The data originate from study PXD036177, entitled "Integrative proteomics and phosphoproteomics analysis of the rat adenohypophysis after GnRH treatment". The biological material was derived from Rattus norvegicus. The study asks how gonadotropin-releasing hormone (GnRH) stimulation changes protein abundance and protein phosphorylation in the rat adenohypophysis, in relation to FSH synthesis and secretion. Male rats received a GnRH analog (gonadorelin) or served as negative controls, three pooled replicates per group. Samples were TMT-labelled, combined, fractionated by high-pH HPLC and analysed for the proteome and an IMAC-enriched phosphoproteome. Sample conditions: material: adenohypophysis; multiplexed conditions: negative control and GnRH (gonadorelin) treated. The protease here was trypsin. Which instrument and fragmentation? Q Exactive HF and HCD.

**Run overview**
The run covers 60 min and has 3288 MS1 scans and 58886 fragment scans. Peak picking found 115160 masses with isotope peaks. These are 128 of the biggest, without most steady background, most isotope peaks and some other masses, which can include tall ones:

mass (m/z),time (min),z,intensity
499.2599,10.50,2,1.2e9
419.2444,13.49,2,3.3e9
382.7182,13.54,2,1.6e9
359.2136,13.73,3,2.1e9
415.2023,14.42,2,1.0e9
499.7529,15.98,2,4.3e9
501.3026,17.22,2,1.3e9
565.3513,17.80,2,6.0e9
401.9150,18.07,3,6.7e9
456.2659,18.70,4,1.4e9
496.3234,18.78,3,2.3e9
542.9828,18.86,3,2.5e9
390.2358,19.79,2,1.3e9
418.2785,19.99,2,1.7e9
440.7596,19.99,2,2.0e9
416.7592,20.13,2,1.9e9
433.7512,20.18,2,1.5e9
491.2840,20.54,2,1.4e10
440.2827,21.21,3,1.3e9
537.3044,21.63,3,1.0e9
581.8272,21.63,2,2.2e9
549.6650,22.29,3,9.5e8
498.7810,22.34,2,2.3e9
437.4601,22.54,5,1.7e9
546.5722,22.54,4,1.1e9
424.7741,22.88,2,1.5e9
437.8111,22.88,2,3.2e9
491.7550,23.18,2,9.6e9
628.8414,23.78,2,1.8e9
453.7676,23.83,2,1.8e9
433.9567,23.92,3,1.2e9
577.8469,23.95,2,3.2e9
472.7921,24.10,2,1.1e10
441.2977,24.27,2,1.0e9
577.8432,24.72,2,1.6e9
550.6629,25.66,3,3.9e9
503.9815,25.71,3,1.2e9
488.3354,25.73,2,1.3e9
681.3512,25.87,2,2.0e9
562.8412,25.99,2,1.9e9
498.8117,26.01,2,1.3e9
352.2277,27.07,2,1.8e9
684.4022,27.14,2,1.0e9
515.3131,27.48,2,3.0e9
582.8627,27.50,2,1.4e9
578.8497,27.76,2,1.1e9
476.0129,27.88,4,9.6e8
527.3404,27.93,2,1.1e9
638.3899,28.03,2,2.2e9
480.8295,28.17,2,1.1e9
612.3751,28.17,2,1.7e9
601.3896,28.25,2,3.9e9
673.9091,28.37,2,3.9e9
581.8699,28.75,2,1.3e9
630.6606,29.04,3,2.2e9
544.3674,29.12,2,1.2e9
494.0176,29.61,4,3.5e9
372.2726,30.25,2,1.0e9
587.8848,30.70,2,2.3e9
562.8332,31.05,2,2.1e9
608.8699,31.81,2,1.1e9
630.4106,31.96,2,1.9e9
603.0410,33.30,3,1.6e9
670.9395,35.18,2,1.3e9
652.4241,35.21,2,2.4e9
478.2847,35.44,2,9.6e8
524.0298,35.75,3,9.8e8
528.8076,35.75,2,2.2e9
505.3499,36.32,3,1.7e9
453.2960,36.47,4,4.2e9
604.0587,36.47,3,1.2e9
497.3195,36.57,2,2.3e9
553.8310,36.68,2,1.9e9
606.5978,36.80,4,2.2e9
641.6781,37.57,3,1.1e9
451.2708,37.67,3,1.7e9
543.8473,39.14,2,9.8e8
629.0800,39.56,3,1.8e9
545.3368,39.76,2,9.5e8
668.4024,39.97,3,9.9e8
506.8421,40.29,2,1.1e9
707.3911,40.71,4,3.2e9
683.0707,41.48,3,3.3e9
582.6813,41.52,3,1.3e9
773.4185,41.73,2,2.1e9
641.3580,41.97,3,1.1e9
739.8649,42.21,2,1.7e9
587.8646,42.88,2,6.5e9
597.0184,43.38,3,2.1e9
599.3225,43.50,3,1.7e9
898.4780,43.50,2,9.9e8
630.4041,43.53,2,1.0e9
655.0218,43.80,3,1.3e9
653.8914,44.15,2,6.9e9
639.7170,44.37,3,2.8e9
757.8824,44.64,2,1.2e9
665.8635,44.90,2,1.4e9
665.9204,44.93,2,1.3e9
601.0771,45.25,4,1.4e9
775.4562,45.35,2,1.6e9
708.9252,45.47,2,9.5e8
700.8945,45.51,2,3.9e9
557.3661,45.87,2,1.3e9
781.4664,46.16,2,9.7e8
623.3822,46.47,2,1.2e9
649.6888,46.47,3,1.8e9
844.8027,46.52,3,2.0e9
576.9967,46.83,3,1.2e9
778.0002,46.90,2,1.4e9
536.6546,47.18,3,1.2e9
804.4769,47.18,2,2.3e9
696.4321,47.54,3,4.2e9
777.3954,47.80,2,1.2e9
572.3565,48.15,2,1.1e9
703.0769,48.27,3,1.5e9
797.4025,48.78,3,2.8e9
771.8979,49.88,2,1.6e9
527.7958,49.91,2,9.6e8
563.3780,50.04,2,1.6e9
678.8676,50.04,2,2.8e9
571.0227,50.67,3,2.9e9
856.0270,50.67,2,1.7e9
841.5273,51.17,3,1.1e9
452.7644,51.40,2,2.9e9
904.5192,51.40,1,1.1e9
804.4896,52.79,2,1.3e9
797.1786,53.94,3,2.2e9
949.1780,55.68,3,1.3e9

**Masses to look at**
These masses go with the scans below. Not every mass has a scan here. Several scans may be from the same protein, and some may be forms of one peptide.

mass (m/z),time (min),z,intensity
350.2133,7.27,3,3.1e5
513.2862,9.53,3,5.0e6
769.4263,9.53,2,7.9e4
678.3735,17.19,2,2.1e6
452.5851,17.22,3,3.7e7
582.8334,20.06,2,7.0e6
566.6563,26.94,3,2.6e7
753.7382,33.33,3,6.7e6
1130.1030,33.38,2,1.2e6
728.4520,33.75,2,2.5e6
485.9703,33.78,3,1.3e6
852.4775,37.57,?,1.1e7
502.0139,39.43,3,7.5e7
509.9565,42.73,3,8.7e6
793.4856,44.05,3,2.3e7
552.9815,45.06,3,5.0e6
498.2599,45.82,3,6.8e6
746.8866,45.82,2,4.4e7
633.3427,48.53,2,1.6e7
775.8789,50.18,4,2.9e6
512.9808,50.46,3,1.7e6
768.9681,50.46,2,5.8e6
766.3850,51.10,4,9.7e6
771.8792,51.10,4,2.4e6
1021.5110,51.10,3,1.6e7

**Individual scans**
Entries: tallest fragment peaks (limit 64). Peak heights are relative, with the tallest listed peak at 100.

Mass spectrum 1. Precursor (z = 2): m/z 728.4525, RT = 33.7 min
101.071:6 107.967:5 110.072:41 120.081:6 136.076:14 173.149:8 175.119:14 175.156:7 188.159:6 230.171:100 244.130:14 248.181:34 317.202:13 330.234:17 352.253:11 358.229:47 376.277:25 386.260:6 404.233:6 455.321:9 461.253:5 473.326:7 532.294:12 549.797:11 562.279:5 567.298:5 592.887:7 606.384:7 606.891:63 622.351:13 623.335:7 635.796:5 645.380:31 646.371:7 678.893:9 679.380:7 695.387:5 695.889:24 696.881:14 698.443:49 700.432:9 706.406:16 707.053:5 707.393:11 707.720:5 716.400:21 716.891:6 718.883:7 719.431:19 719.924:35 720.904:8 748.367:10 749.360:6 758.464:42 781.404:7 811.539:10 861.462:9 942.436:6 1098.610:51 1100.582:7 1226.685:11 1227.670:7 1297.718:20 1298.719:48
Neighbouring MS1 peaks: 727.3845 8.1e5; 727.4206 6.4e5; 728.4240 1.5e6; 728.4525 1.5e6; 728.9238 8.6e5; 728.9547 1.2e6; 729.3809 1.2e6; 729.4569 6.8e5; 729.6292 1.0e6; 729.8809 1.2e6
Likeliest peptide: (tmt)-SSGALLPK(tmt)PQ, probability 99%
Source protein: Cytochrome c oxidase subunit 6C-2 (Cox6c2, P11951) (or a close relative)
Assigned peaks:
imm Q	101.071
tag ion	230.171
y2	244.130
b1	317.202
b2	404.233
b3	461.253
b4	532.294
b8^2	606.891
b5	645.380
y4	698.443
b6	758.464
y5	811.539

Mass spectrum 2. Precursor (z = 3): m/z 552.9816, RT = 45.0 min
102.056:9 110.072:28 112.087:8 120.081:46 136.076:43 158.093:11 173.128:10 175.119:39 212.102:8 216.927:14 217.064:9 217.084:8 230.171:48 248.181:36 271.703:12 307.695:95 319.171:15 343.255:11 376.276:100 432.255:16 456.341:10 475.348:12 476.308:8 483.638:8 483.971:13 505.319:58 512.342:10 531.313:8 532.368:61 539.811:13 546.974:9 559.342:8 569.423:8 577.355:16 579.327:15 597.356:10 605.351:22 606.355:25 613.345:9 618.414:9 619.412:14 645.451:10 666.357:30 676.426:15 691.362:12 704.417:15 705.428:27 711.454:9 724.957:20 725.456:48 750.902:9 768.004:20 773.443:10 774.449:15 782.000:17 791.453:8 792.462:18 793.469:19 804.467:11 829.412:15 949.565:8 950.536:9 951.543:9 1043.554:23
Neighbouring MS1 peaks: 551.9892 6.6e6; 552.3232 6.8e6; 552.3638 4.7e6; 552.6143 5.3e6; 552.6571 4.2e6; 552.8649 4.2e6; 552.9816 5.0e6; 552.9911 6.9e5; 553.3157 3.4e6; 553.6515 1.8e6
Likeliest peptide: (tmt)-RLDLTYSFLGSR, probability 99%
Source protein: Heparan sulfate proteoglycan 2 (Hspg2, F1LTJ5)
Assigned peaks:
imm R-NH3	112.087
imm F	120.081
imm Y	136.076
y1-NH3	158.093
y1	175.119
tag ion	230.171
b3^2	307.695
y3	319.171
y4	432.255
b7^2	539.811
precursor-H2O^3	546.974
y5	579.327
b3-NH3	597.356
b8^2	613.345
y6	666.357
y7	829.412
y9	1043.554
Another precursor seems to contribute: (tmt)-VFEVSASSLEK(tmt) (3+, m/z 551.99): y1 376.276, b2 476.308, y2 505.319, b3 605.351, b4 704.417, b5 791.453, y5 792.462, y7 950.536

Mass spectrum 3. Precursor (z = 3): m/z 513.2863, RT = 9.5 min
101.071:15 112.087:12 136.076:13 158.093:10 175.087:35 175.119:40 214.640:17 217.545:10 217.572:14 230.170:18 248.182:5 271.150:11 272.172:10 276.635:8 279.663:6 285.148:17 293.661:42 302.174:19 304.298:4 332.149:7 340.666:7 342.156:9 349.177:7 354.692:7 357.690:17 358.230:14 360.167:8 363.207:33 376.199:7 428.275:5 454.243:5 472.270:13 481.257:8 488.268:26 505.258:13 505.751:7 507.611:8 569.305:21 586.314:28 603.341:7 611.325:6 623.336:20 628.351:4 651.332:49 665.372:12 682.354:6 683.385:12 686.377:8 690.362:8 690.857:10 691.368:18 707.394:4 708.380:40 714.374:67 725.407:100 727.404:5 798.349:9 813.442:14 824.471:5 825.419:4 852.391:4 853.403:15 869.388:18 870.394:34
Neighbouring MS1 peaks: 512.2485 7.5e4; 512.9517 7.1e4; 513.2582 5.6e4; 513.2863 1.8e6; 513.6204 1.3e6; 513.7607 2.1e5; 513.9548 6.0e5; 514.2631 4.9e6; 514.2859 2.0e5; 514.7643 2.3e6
Likeliest peptide: (tmt)-QNNQVPAERPR, probability 99%
Source protein: Small ribosomal subunit protein mS29 (Dap3, A0A0G2K264)
Assigned peaks:
imm Q	101.071
imm R-NH3	112.087
y1-NH3	158.093
y1	175.119
y3^2	214.640
tag ion	230.170
y2	272.172
y6-NH3^2	354.692
b1	358.230
y6^2	363.207
y3	428.275
internal PAER	454.243
b2	472.270
precursor-NH3^3	507.611
b3	586.314
y5-NH3	611.325
y5	628.351
a4	686.377
y6-H2O	707.394
y6-NH3	708.380
b4	714.374
y6	725.407
b5	813.442
y7	824.471

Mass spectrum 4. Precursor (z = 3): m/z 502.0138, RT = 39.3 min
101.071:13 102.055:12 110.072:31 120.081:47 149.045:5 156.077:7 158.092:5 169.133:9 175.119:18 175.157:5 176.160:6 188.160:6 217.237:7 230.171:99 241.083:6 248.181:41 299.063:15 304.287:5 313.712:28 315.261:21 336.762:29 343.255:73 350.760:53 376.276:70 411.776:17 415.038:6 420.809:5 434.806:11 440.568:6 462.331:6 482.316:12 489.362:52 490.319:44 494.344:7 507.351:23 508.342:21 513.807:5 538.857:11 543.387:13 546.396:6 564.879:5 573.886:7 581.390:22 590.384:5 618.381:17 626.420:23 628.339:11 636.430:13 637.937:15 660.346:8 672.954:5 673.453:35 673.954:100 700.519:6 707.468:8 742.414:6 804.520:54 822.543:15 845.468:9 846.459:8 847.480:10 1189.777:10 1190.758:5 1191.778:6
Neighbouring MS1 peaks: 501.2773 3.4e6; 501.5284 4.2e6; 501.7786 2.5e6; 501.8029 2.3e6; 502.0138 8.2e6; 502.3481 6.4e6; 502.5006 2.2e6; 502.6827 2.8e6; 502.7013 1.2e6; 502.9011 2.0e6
Likeliest peptide: (tmt)-LK(tmt)PAFIK(tmt), probability 99%
Source protein: Trifunctional enzyme subunit beta, mitochondrial (Hadhb, Q60587)
Assigned peaks:
imm F	120.081
tag ion	230.171
a1	315.261
b1	343.255
b2^2	350.760
y1	376.276
b4^2	434.806
y2	489.362
b5^2	508.342
b6^2	564.879
y6^2	581.390
y3	636.430
b2	700.519
y4	707.468
y5	804.520

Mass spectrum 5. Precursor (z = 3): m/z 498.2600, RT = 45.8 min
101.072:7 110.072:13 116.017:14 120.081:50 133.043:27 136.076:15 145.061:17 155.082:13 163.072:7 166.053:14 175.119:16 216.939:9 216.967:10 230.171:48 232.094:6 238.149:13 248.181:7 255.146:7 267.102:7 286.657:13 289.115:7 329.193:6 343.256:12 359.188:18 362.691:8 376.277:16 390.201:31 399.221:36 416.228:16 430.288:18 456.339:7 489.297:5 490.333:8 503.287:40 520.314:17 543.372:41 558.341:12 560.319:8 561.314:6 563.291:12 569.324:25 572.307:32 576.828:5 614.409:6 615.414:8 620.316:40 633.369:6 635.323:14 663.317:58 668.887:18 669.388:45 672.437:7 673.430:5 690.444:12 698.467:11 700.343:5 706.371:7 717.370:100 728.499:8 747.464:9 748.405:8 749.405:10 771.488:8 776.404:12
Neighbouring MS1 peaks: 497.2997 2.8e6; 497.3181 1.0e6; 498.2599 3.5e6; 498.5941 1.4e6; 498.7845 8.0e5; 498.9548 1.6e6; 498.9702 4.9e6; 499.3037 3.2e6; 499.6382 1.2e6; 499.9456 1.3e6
Likeliest peptide: (tmt)-C(cam)LC(cam)LPGFSGPR, probability 99%
Source protein: Heparan sulfate proteoglycan 2 (Hspg2, F1LTJ5)
Assigned peaks:
imm F	120.081
imm C(cam)	133.043
y1	175.119
tag ion	230.171
y2-NH3	255.146
y3	329.193
y7^2	359.188
b1	390.201
y4	416.228
b2	503.287
y5	563.291
y6	620.316
a3	635.323
b3	663.317
y7-NH3	700.343
y7	717.370
a4	748.405
b4	776.404

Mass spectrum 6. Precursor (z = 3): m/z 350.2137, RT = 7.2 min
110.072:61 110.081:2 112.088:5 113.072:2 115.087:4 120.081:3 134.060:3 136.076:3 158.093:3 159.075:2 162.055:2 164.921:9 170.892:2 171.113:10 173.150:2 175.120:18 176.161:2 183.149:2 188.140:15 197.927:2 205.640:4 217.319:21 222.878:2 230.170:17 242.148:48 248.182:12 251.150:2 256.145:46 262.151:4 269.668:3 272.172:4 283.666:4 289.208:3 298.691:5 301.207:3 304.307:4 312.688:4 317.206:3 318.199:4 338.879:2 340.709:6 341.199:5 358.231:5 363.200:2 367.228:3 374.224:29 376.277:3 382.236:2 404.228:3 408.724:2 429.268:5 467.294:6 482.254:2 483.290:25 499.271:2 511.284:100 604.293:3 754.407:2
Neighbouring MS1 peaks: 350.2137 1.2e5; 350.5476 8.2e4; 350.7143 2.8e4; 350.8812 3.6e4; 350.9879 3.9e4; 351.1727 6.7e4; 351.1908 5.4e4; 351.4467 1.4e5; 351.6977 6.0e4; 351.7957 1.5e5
Likeliest peptide: unknown

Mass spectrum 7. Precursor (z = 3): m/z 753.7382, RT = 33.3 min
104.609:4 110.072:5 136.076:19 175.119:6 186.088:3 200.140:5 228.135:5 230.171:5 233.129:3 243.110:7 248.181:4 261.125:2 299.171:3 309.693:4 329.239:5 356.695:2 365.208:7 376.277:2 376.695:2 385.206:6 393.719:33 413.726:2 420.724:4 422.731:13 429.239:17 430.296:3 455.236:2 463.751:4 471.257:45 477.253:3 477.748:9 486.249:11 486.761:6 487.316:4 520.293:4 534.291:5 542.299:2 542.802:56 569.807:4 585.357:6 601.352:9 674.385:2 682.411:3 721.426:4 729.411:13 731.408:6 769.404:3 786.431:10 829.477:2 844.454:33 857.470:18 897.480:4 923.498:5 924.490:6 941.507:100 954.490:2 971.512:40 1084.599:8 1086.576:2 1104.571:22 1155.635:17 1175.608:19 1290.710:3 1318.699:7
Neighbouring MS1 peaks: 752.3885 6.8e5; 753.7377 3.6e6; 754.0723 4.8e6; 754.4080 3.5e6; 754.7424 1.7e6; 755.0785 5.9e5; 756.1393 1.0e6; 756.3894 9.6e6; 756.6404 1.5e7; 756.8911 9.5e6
Likeliest peptide: (tmt)-VTGNQGANIAYPP(ox)GSTPTIR, probability 90%
Source protein: Heparan sulfate proteoglycan 2 (Hspg2, F1LTJ5)
Assigned peaks:
imm Y	136.076
y1	175.119
internal QG	186.088
internal NI-CO	200.140
internal NI	228.135
tag ion	230.171
internal YP-CO	233.129
internal NQ	243.110
internal YP	261.125
internal ANI	299.171
b1	329.239
y8-H2O^2	413.726
y8^2	422.731
y9^2	471.257
b4	601.352
y6	674.385
b5	729.411
y7	731.408
b6-NH3	769.404
b6	786.431
a7	829.477
y8	844.454
b7	857.470
y9-H2O	923.498
y9	941.507
b8-NH3	954.490
b8	971.512
b9	1084.599
y10	1104.571
b10	1155.635
y11	1175.608
a11	1290.710
b11	1318.699

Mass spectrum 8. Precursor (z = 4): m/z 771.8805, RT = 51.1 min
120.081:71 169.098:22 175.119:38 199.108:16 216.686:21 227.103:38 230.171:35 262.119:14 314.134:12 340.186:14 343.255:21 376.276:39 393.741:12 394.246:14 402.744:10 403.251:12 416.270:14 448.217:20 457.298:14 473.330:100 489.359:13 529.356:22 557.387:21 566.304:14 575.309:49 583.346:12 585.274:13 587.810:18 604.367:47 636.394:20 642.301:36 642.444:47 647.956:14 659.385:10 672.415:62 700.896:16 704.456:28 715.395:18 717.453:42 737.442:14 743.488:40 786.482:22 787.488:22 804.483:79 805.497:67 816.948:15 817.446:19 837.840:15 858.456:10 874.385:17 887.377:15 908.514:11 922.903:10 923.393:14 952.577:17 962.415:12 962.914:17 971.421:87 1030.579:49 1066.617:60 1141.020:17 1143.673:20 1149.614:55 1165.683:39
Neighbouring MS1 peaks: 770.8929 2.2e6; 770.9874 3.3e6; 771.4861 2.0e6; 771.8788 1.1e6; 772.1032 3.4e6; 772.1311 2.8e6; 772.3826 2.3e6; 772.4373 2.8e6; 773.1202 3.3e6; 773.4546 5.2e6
Likeliest peptide: (tmt)-LNFLSPELPAVAEFSTNETMGHSADR with a sodium ion in place of a proton (+21.982 Da) (unlocalised), probability 90%
Source protein: Trifunctional enzyme subunit beta, mitochondrial (Hadhb, Q60587)
Assigned peaks:
imm F	120.081
y1	175.119
tag ion	230.171
internal SPE	314.134
internal PEL	340.186
b1	343.255
y4	448.217
b2	457.298
y5	585.274
b3	604.367
y6	642.301
y18^3	647.956
b4	717.453
b5-H2O	786.482
b5-H2O 13C	787.488
b5	804.483
y15^2	837.840
y8	874.385
y16^2	887.377
y17^2	922.903
y18-H2O^2	962.415
y18-NH3^2	962.914
y18^2	971.421
b7	1030.579
y21^2	1141.020
b8	1143.673

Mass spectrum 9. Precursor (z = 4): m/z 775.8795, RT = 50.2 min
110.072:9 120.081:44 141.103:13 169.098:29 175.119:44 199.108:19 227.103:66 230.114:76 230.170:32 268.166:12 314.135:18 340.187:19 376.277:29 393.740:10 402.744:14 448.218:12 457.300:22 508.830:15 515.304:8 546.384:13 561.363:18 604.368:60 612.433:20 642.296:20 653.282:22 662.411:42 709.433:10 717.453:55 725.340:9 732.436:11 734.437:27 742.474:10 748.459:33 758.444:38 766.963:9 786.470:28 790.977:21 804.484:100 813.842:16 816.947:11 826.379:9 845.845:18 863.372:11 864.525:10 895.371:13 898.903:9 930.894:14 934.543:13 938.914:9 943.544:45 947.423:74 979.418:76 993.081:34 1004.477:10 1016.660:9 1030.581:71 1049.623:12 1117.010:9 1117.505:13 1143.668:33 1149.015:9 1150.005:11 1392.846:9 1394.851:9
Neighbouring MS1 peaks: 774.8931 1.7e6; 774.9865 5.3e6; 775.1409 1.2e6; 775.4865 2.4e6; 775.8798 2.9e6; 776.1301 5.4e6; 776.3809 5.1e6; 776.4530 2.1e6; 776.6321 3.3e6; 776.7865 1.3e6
Likeliest peptide: (tmt)-LNFLSPELPAVAEFSTNETM(ox)GHSADR, carrying a sodium ion in place of a proton (+21.982 Da) at an undetermined site, probability 40%; or other, probability 60%
Source protein: Trifunctional enzyme subunit beta, mitochondrial (Hadhb, Q60587), if the peptide is right
Assigned peaks:
imm H	110.072
imm F	120.081
internal PA-CO	141.103
internal PA	169.098
y1	175.119
internal PE-CO	199.108
internal PE	227.103
tag ion	230.170
internal PAV	268.166
internal SPE	314.135
internal PEL	340.187
y4	448.218
b2	457.300
b3	604.368
y6	642.296
y18^3	653.282
b4	717.453
y7-CH4SO	725.340
b5-H2O	786.470
b5	804.484
y15-CH4SO^2	813.842
y8-CH4SO	826.379
y15^2	845.845
y16^2	895.371
y17-CH4SO^2	898.903
y17^2	930.894
y18-CH4SO^2	947.423
y18^2	979.418
b7	1030.581
y21-CH4SO^2	1117.010
y21-CH4SO^2 13C	1117.505
b8	1143.668
y21^2	1149.015

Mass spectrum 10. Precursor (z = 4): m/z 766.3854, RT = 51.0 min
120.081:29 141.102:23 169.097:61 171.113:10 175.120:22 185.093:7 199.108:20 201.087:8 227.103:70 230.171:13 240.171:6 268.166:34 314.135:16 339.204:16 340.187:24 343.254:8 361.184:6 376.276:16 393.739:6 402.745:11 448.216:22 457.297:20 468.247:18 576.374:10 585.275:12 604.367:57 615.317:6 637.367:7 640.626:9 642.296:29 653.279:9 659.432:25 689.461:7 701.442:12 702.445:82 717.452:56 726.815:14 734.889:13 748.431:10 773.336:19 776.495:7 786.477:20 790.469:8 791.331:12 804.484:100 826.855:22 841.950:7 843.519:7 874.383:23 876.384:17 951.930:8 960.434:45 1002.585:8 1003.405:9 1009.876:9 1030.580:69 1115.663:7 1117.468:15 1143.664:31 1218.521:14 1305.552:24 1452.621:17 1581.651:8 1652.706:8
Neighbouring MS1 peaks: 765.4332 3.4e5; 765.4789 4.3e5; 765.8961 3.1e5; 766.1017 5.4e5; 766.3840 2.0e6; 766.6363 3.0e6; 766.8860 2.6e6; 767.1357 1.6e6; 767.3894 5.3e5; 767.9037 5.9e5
Compared with scan 8, this peptide measures about 21.98 Da lighter. The peaks in common include scan 8's b5, b7, b8, y1, y4, y5, y6 and y8. Moved by the same mass, divided by the ion's charge: scan 8's y15^2 to 826.855, y16^2 to 876.384, y18^2 to 960.434, y18^3 to 640.626.
Likeliest peptide: (tmt)-LNFLSPELPAVAEFSTNETMGHSADR, probability 99%
Source protein: Trifunctional enzyme subunit beta, mitochondrial (Hadhb, Q60587)
Assigned peaks:
imm F	120.081
internal PA-CO	141.102
internal PA	169.097
internal AV	171.113
y1	175.120
internal SP	185.093
internal PE-CO	199.108
internal AE	201.087
internal PE	227.103
tag ion	230.171
internal PAV	268.166
internal SPE	314.135
internal PAVA	339.204
internal PEL	340.187
b1	343.254
y3	361.184
y4	448.216
b2	457.297
internal PAVAE	468.247
a3	576.374
y5	585.275
b3	604.367
internal PAVAEF	615.317
y18^3	640.626
y6	642.296
y12^2	653.279
a4	689.461
b4	717.452
y13^2	726.815
y7	773.336
b5-H2O	786.477
y14^2	791.331
b5	804.484
y15^2	826.855
y8	874.383
y16^2	876.384
y18^2	960.434
a7	1002.585
b7	1030.580
a8	1115.663
y10	1117.468
b8	1143.664
y11	1218.521
y12	1305.552
y13	1452.621
y14	1581.651
y15	1652.706

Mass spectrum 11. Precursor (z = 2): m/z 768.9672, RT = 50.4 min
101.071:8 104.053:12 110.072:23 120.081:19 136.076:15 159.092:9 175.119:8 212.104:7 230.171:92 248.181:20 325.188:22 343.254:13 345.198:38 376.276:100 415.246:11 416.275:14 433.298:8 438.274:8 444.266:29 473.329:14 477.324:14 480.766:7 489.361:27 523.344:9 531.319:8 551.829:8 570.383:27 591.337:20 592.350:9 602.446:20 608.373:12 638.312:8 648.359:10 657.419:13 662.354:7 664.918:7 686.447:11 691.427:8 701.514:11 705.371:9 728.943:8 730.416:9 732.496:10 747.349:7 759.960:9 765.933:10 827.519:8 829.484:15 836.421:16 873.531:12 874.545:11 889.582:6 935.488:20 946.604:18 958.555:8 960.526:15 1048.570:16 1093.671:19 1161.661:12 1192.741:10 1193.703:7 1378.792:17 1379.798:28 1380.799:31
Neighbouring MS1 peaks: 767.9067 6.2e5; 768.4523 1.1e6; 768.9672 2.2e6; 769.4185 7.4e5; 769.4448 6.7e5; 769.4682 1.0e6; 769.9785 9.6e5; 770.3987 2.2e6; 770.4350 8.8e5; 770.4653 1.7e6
Likeliest peptide: (tmt)-DVFGGMVLLK(tmt), probability 99%
Source protein: Arachidonate--CoA ligase (Slc27a4, A6JTS4)
Assigned peaks:
imm M	104.053
imm F	120.081
tag ion	230.171
b1	345.198
y1	376.276
a2	416.275
b2	444.266
y2	489.361
b3	591.337
y3	602.446
b4	648.359
y4	701.514
b5	705.371
precursor-H2O^2	759.960
b6	836.421
y6	889.582
b7	935.488
y7	946.604
b8	1048.570
y8	1093.671
b9	1161.661
y9	1192.741

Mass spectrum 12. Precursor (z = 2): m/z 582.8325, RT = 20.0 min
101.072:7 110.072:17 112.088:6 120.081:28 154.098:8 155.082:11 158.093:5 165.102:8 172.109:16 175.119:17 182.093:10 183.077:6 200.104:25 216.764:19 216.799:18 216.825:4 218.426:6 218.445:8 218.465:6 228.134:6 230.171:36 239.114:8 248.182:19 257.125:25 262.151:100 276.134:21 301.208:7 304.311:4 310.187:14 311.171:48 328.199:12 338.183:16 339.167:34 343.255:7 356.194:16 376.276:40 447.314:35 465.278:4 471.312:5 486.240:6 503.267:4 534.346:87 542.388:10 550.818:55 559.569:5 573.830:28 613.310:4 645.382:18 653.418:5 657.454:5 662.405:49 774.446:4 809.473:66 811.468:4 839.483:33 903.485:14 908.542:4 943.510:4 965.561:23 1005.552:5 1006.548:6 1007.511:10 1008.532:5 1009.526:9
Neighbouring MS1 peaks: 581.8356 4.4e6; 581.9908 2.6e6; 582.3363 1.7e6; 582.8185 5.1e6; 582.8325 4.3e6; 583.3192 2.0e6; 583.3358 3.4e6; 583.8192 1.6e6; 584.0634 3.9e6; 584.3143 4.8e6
Likeliest peptide: QAGVFQSAK(tmt), probability 99%
Source protein: Cytochrome c oxidase subunit 6C-2 (Cox6c2, P11951)
Assigned peaks:
a1	101.072
imm F	120.081
a2	172.109
b2-H2O	182.093
b2-NH3	183.077
b2	200.104
internal AGV	228.134
tag ion	230.171
b3-H2O	239.114
b3	257.125
internal FQ	276.134
a4	328.199
b4-H2O	338.183
b4-NH3	339.167
b4	356.194
y1	376.276
y2	447.314
b5-NH3	486.240
b5	503.267
y3	534.346
precursor-H2O^2	573.830
b6-H2O	613.310
y4-NH3	645.382
y4	662.405
y5	809.473
y6	908.542
y7	965.561

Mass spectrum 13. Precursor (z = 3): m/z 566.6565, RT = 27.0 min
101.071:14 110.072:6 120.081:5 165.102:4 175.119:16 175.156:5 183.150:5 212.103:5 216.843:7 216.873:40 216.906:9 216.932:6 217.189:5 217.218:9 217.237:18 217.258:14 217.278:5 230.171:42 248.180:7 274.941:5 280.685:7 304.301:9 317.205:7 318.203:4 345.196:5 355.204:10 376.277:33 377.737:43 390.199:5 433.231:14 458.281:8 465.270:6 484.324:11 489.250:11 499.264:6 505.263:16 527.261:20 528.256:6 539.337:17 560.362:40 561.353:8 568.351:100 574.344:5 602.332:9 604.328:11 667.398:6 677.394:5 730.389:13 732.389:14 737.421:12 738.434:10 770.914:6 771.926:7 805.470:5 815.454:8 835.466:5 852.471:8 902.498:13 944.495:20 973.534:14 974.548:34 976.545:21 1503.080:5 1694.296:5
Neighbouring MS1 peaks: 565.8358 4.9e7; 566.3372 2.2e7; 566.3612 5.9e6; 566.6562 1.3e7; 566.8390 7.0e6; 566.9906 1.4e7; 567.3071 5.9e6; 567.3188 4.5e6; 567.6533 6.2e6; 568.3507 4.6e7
Likeliest peptide: (tmt)-DGSLQVDGGRPVLR, probability 99%
Source protein: Heparan sulfate proteoglycan 2 (Hspg2, F1LTJ5)
Assigned peaks:
imm Q	101.071
y1	175.119
tag ion	230.171
a1	317.205
b1	345.196
y7^2	377.737
y4	484.324
b3	489.250
b4	602.332
b5	730.389
y8-NH3	852.471
b7	944.495

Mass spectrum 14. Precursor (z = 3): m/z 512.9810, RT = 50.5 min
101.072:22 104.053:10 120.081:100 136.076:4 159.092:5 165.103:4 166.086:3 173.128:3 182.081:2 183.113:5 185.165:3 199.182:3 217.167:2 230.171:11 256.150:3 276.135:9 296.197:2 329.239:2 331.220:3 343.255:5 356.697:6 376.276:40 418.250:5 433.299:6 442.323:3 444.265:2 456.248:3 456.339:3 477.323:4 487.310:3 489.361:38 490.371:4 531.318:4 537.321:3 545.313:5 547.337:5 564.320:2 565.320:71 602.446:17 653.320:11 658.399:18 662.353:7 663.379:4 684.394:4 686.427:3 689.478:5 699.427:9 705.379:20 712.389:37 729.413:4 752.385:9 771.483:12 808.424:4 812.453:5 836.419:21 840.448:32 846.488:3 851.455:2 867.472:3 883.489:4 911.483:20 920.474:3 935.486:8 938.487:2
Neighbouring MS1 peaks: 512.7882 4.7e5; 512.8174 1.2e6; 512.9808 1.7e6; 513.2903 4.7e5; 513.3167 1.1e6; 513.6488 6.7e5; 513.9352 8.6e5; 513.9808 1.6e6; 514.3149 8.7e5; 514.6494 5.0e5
The same neutral mass as scan 11, in a different charge state and at about the same time. Recurring here: that scan's b2, b5, b6, b7, y1, y2 and y3.
Likeliest peptide: (tmt)-DVFGGMVLLK(tmt), probability 98%
Source protein: Arachidonate--CoA ligase (Slc27a4, A6JTS4)
Assigned peaks:
imm M	104.053
imm F	120.081
tag ion	230.171
y1	376.276
b2	444.265
y2	489.361
y8^2	547.337
y3	602.446
b5	705.379
a6	808.424
b6	836.419
b7	935.486

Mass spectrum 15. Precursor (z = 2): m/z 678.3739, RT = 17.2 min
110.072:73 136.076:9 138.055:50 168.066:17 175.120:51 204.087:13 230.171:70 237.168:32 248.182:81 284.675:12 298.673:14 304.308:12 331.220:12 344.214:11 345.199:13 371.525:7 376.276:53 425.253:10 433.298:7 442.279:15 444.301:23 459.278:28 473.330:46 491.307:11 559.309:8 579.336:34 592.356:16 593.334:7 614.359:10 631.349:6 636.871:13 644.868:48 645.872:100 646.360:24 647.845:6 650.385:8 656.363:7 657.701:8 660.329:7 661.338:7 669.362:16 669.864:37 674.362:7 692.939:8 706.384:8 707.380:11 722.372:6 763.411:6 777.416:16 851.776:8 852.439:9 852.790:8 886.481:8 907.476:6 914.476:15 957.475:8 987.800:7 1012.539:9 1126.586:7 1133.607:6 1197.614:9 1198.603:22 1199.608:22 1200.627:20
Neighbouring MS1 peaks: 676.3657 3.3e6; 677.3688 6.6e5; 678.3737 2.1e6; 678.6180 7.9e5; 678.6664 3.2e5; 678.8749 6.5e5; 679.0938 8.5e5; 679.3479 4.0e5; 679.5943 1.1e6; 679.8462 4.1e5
Likeliest peptide: (tmt)-NTNFAHPAVR, probability 99%
Source protein: Small ribosomal subunit protein mS29 (Dap3, A0A0G2K264)
Assigned peaks:
imm H	110.072
y1	175.120
tag ion	230.171
b1	344.214
y4-NH3	425.253
y4	442.279
b3	559.309
y5	579.336
y6	650.385
precursor-H2O^2	669.362
precursor-NH3^2	669.864
b4	706.384
b5	777.416
a6	886.481
b6	914.476
y9	1012.539

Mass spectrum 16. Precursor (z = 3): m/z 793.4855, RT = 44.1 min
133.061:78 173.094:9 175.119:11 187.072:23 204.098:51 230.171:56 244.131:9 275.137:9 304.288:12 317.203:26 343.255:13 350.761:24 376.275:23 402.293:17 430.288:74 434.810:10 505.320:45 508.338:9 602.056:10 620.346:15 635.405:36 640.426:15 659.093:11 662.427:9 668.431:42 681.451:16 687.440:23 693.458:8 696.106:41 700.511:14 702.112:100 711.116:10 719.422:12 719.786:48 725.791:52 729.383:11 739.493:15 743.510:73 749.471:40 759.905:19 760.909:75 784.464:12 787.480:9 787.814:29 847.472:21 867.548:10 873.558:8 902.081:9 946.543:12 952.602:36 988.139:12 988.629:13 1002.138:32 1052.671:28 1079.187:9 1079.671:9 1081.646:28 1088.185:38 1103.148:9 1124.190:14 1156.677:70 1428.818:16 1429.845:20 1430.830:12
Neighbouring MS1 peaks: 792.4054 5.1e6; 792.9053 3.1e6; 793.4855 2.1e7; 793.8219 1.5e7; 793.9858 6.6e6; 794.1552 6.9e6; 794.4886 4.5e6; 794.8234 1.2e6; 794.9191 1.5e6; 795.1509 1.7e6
Compared with scan 4, this peptide measures about 874.42 Da heavier. Recurring here: that scan's b1, b2, b2^2, b4^2 and b5^2.
Likeliest peptide: (tmt)-LK(tmt)PAFIK(tmt)PYGTVTAAN, probability 99%
Source protein: Trifunctional enzyme subunit beta, mitochondrial (Hadhb, Q60587)
Assigned peaks:
y1	133.061
y2-NH3	187.072
y2	204.098
tag ion	230.171
internal TAA	244.131
y3	275.137
b1	343.255
b2^2	350.761
b4^2	434.810
b5^2	508.338
b2	700.511
b7^2	743.510
precursor-H2O^3	787.480
precursor-NH3^3	787.814
b9^2	873.558
b10^2	902.081
b11^2	952.602
b12^2	1002.138
b13^2	1052.671
b14-H2O^2	1079.187
b14-NH3^2	1079.671
b14^2	1088.185

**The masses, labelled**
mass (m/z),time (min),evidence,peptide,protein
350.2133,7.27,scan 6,unknown,-
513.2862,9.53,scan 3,(tmt)-QNNQVPAERPR,Dap3
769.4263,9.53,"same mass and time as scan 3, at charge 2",(tmt)-QNNQVPAERPR,Dap3
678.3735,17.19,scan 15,(tmt)-NTNFAHPAVR,Dap3
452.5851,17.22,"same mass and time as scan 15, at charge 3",(tmt)-NTNFAHPAVR,Dap3
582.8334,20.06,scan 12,QAGVFQSAK(tmt),Cox6c2
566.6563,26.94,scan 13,(tmt)-DGSLQVDGGRPVLR,Hspg2
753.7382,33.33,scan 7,(tmt)-VTGNQGANIAYPP(ox)GSTPTIR,Hspg2
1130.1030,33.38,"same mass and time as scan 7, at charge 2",(tmt)-VTGNQGANIAYPP(ox)GSTPTIR,Hspg2
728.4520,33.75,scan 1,(tmt)-SSGALLPK(tmt)PQ,Cox6c2 (or a close relative)
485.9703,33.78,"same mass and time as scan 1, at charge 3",(tmt)-SSGALLPK(tmt)PQ,Cox6c2 (or a close relative)
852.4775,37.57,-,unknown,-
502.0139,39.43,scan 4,(tmt)-LK(tmt)PAFIK(tmt),Hadhb
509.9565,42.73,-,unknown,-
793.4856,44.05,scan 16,(tmt)-LK(tmt)PAFIK(tmt)PYGTVTAAN,Hadhb
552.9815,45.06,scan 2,(tmt)-RLDLTYSFLGSR,Hspg2
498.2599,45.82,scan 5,(tmt)-C(cam)LC(cam)LPGFSGPR,Hspg2
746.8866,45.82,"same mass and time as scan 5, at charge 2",(tmt)-C(cam)LC(cam)LPGFSGPR,Hspg2
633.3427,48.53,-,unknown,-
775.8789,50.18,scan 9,"(tmt)-LNFLSPELPAVAEFSTNETM(ox)GHSADR plus a sodium ion in place of a proton (+21.982 Da), site not determined (only a guess)","Hadhb, if the peptide is right"
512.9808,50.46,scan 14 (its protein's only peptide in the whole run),(tmt)-DVFGGMVLLK(tmt),Slc27a4 (rests on one peptide)
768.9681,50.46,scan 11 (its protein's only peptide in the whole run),(tmt)-DVFGGMVLLK(tmt),Slc27a4 (rests on one peptide)
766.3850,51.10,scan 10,(tmt)-LNFLSPELPAVAEFSTNETMGHSADR,Hadhb
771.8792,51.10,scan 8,(tmt)-LNFLSPELPAVAEFSTNETMGHSADR + a sodium ion in place of a proton (+21.982 Da) (site open),Hadhb
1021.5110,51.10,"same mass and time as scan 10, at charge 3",(tmt)-LNFLSPELPAVAEFSTNETMGHSADR,Hadhb

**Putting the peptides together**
- Scans 1 and 12: 2 peptides of Cytochrome c oxidase subunit 6C-2 (Cox6c2, P11951). These scans cover residues 2-11 and 68-76 of its 76 residues. 1 of the peptides could also come from a close relative.
- Scans 2, 5, 7 and 13: 4 peptides of Heparan sulfate proteoglycan 2 (Hspg2, F1LTJ5). These scans cover residues 2341-2360, 4042-4055, 4104-4115 and 4182-4192 of its 4408 residues.
- Scans 3 and 15: 2 peptides of Small ribosomal subunit protein mS29 (Dap3, A0A0G2K264). These scans cover residues 34-44 and 112-121 of its 412 residues.
- Scans 4, 8, 10 and 16: 3 peptides of Trifunctional enzyme subunit beta, mitochondrial (Hadhb, Q60587). These scans cover residues 205-230 and 293-308 of its 475 residues. Scan 9 may belong here too.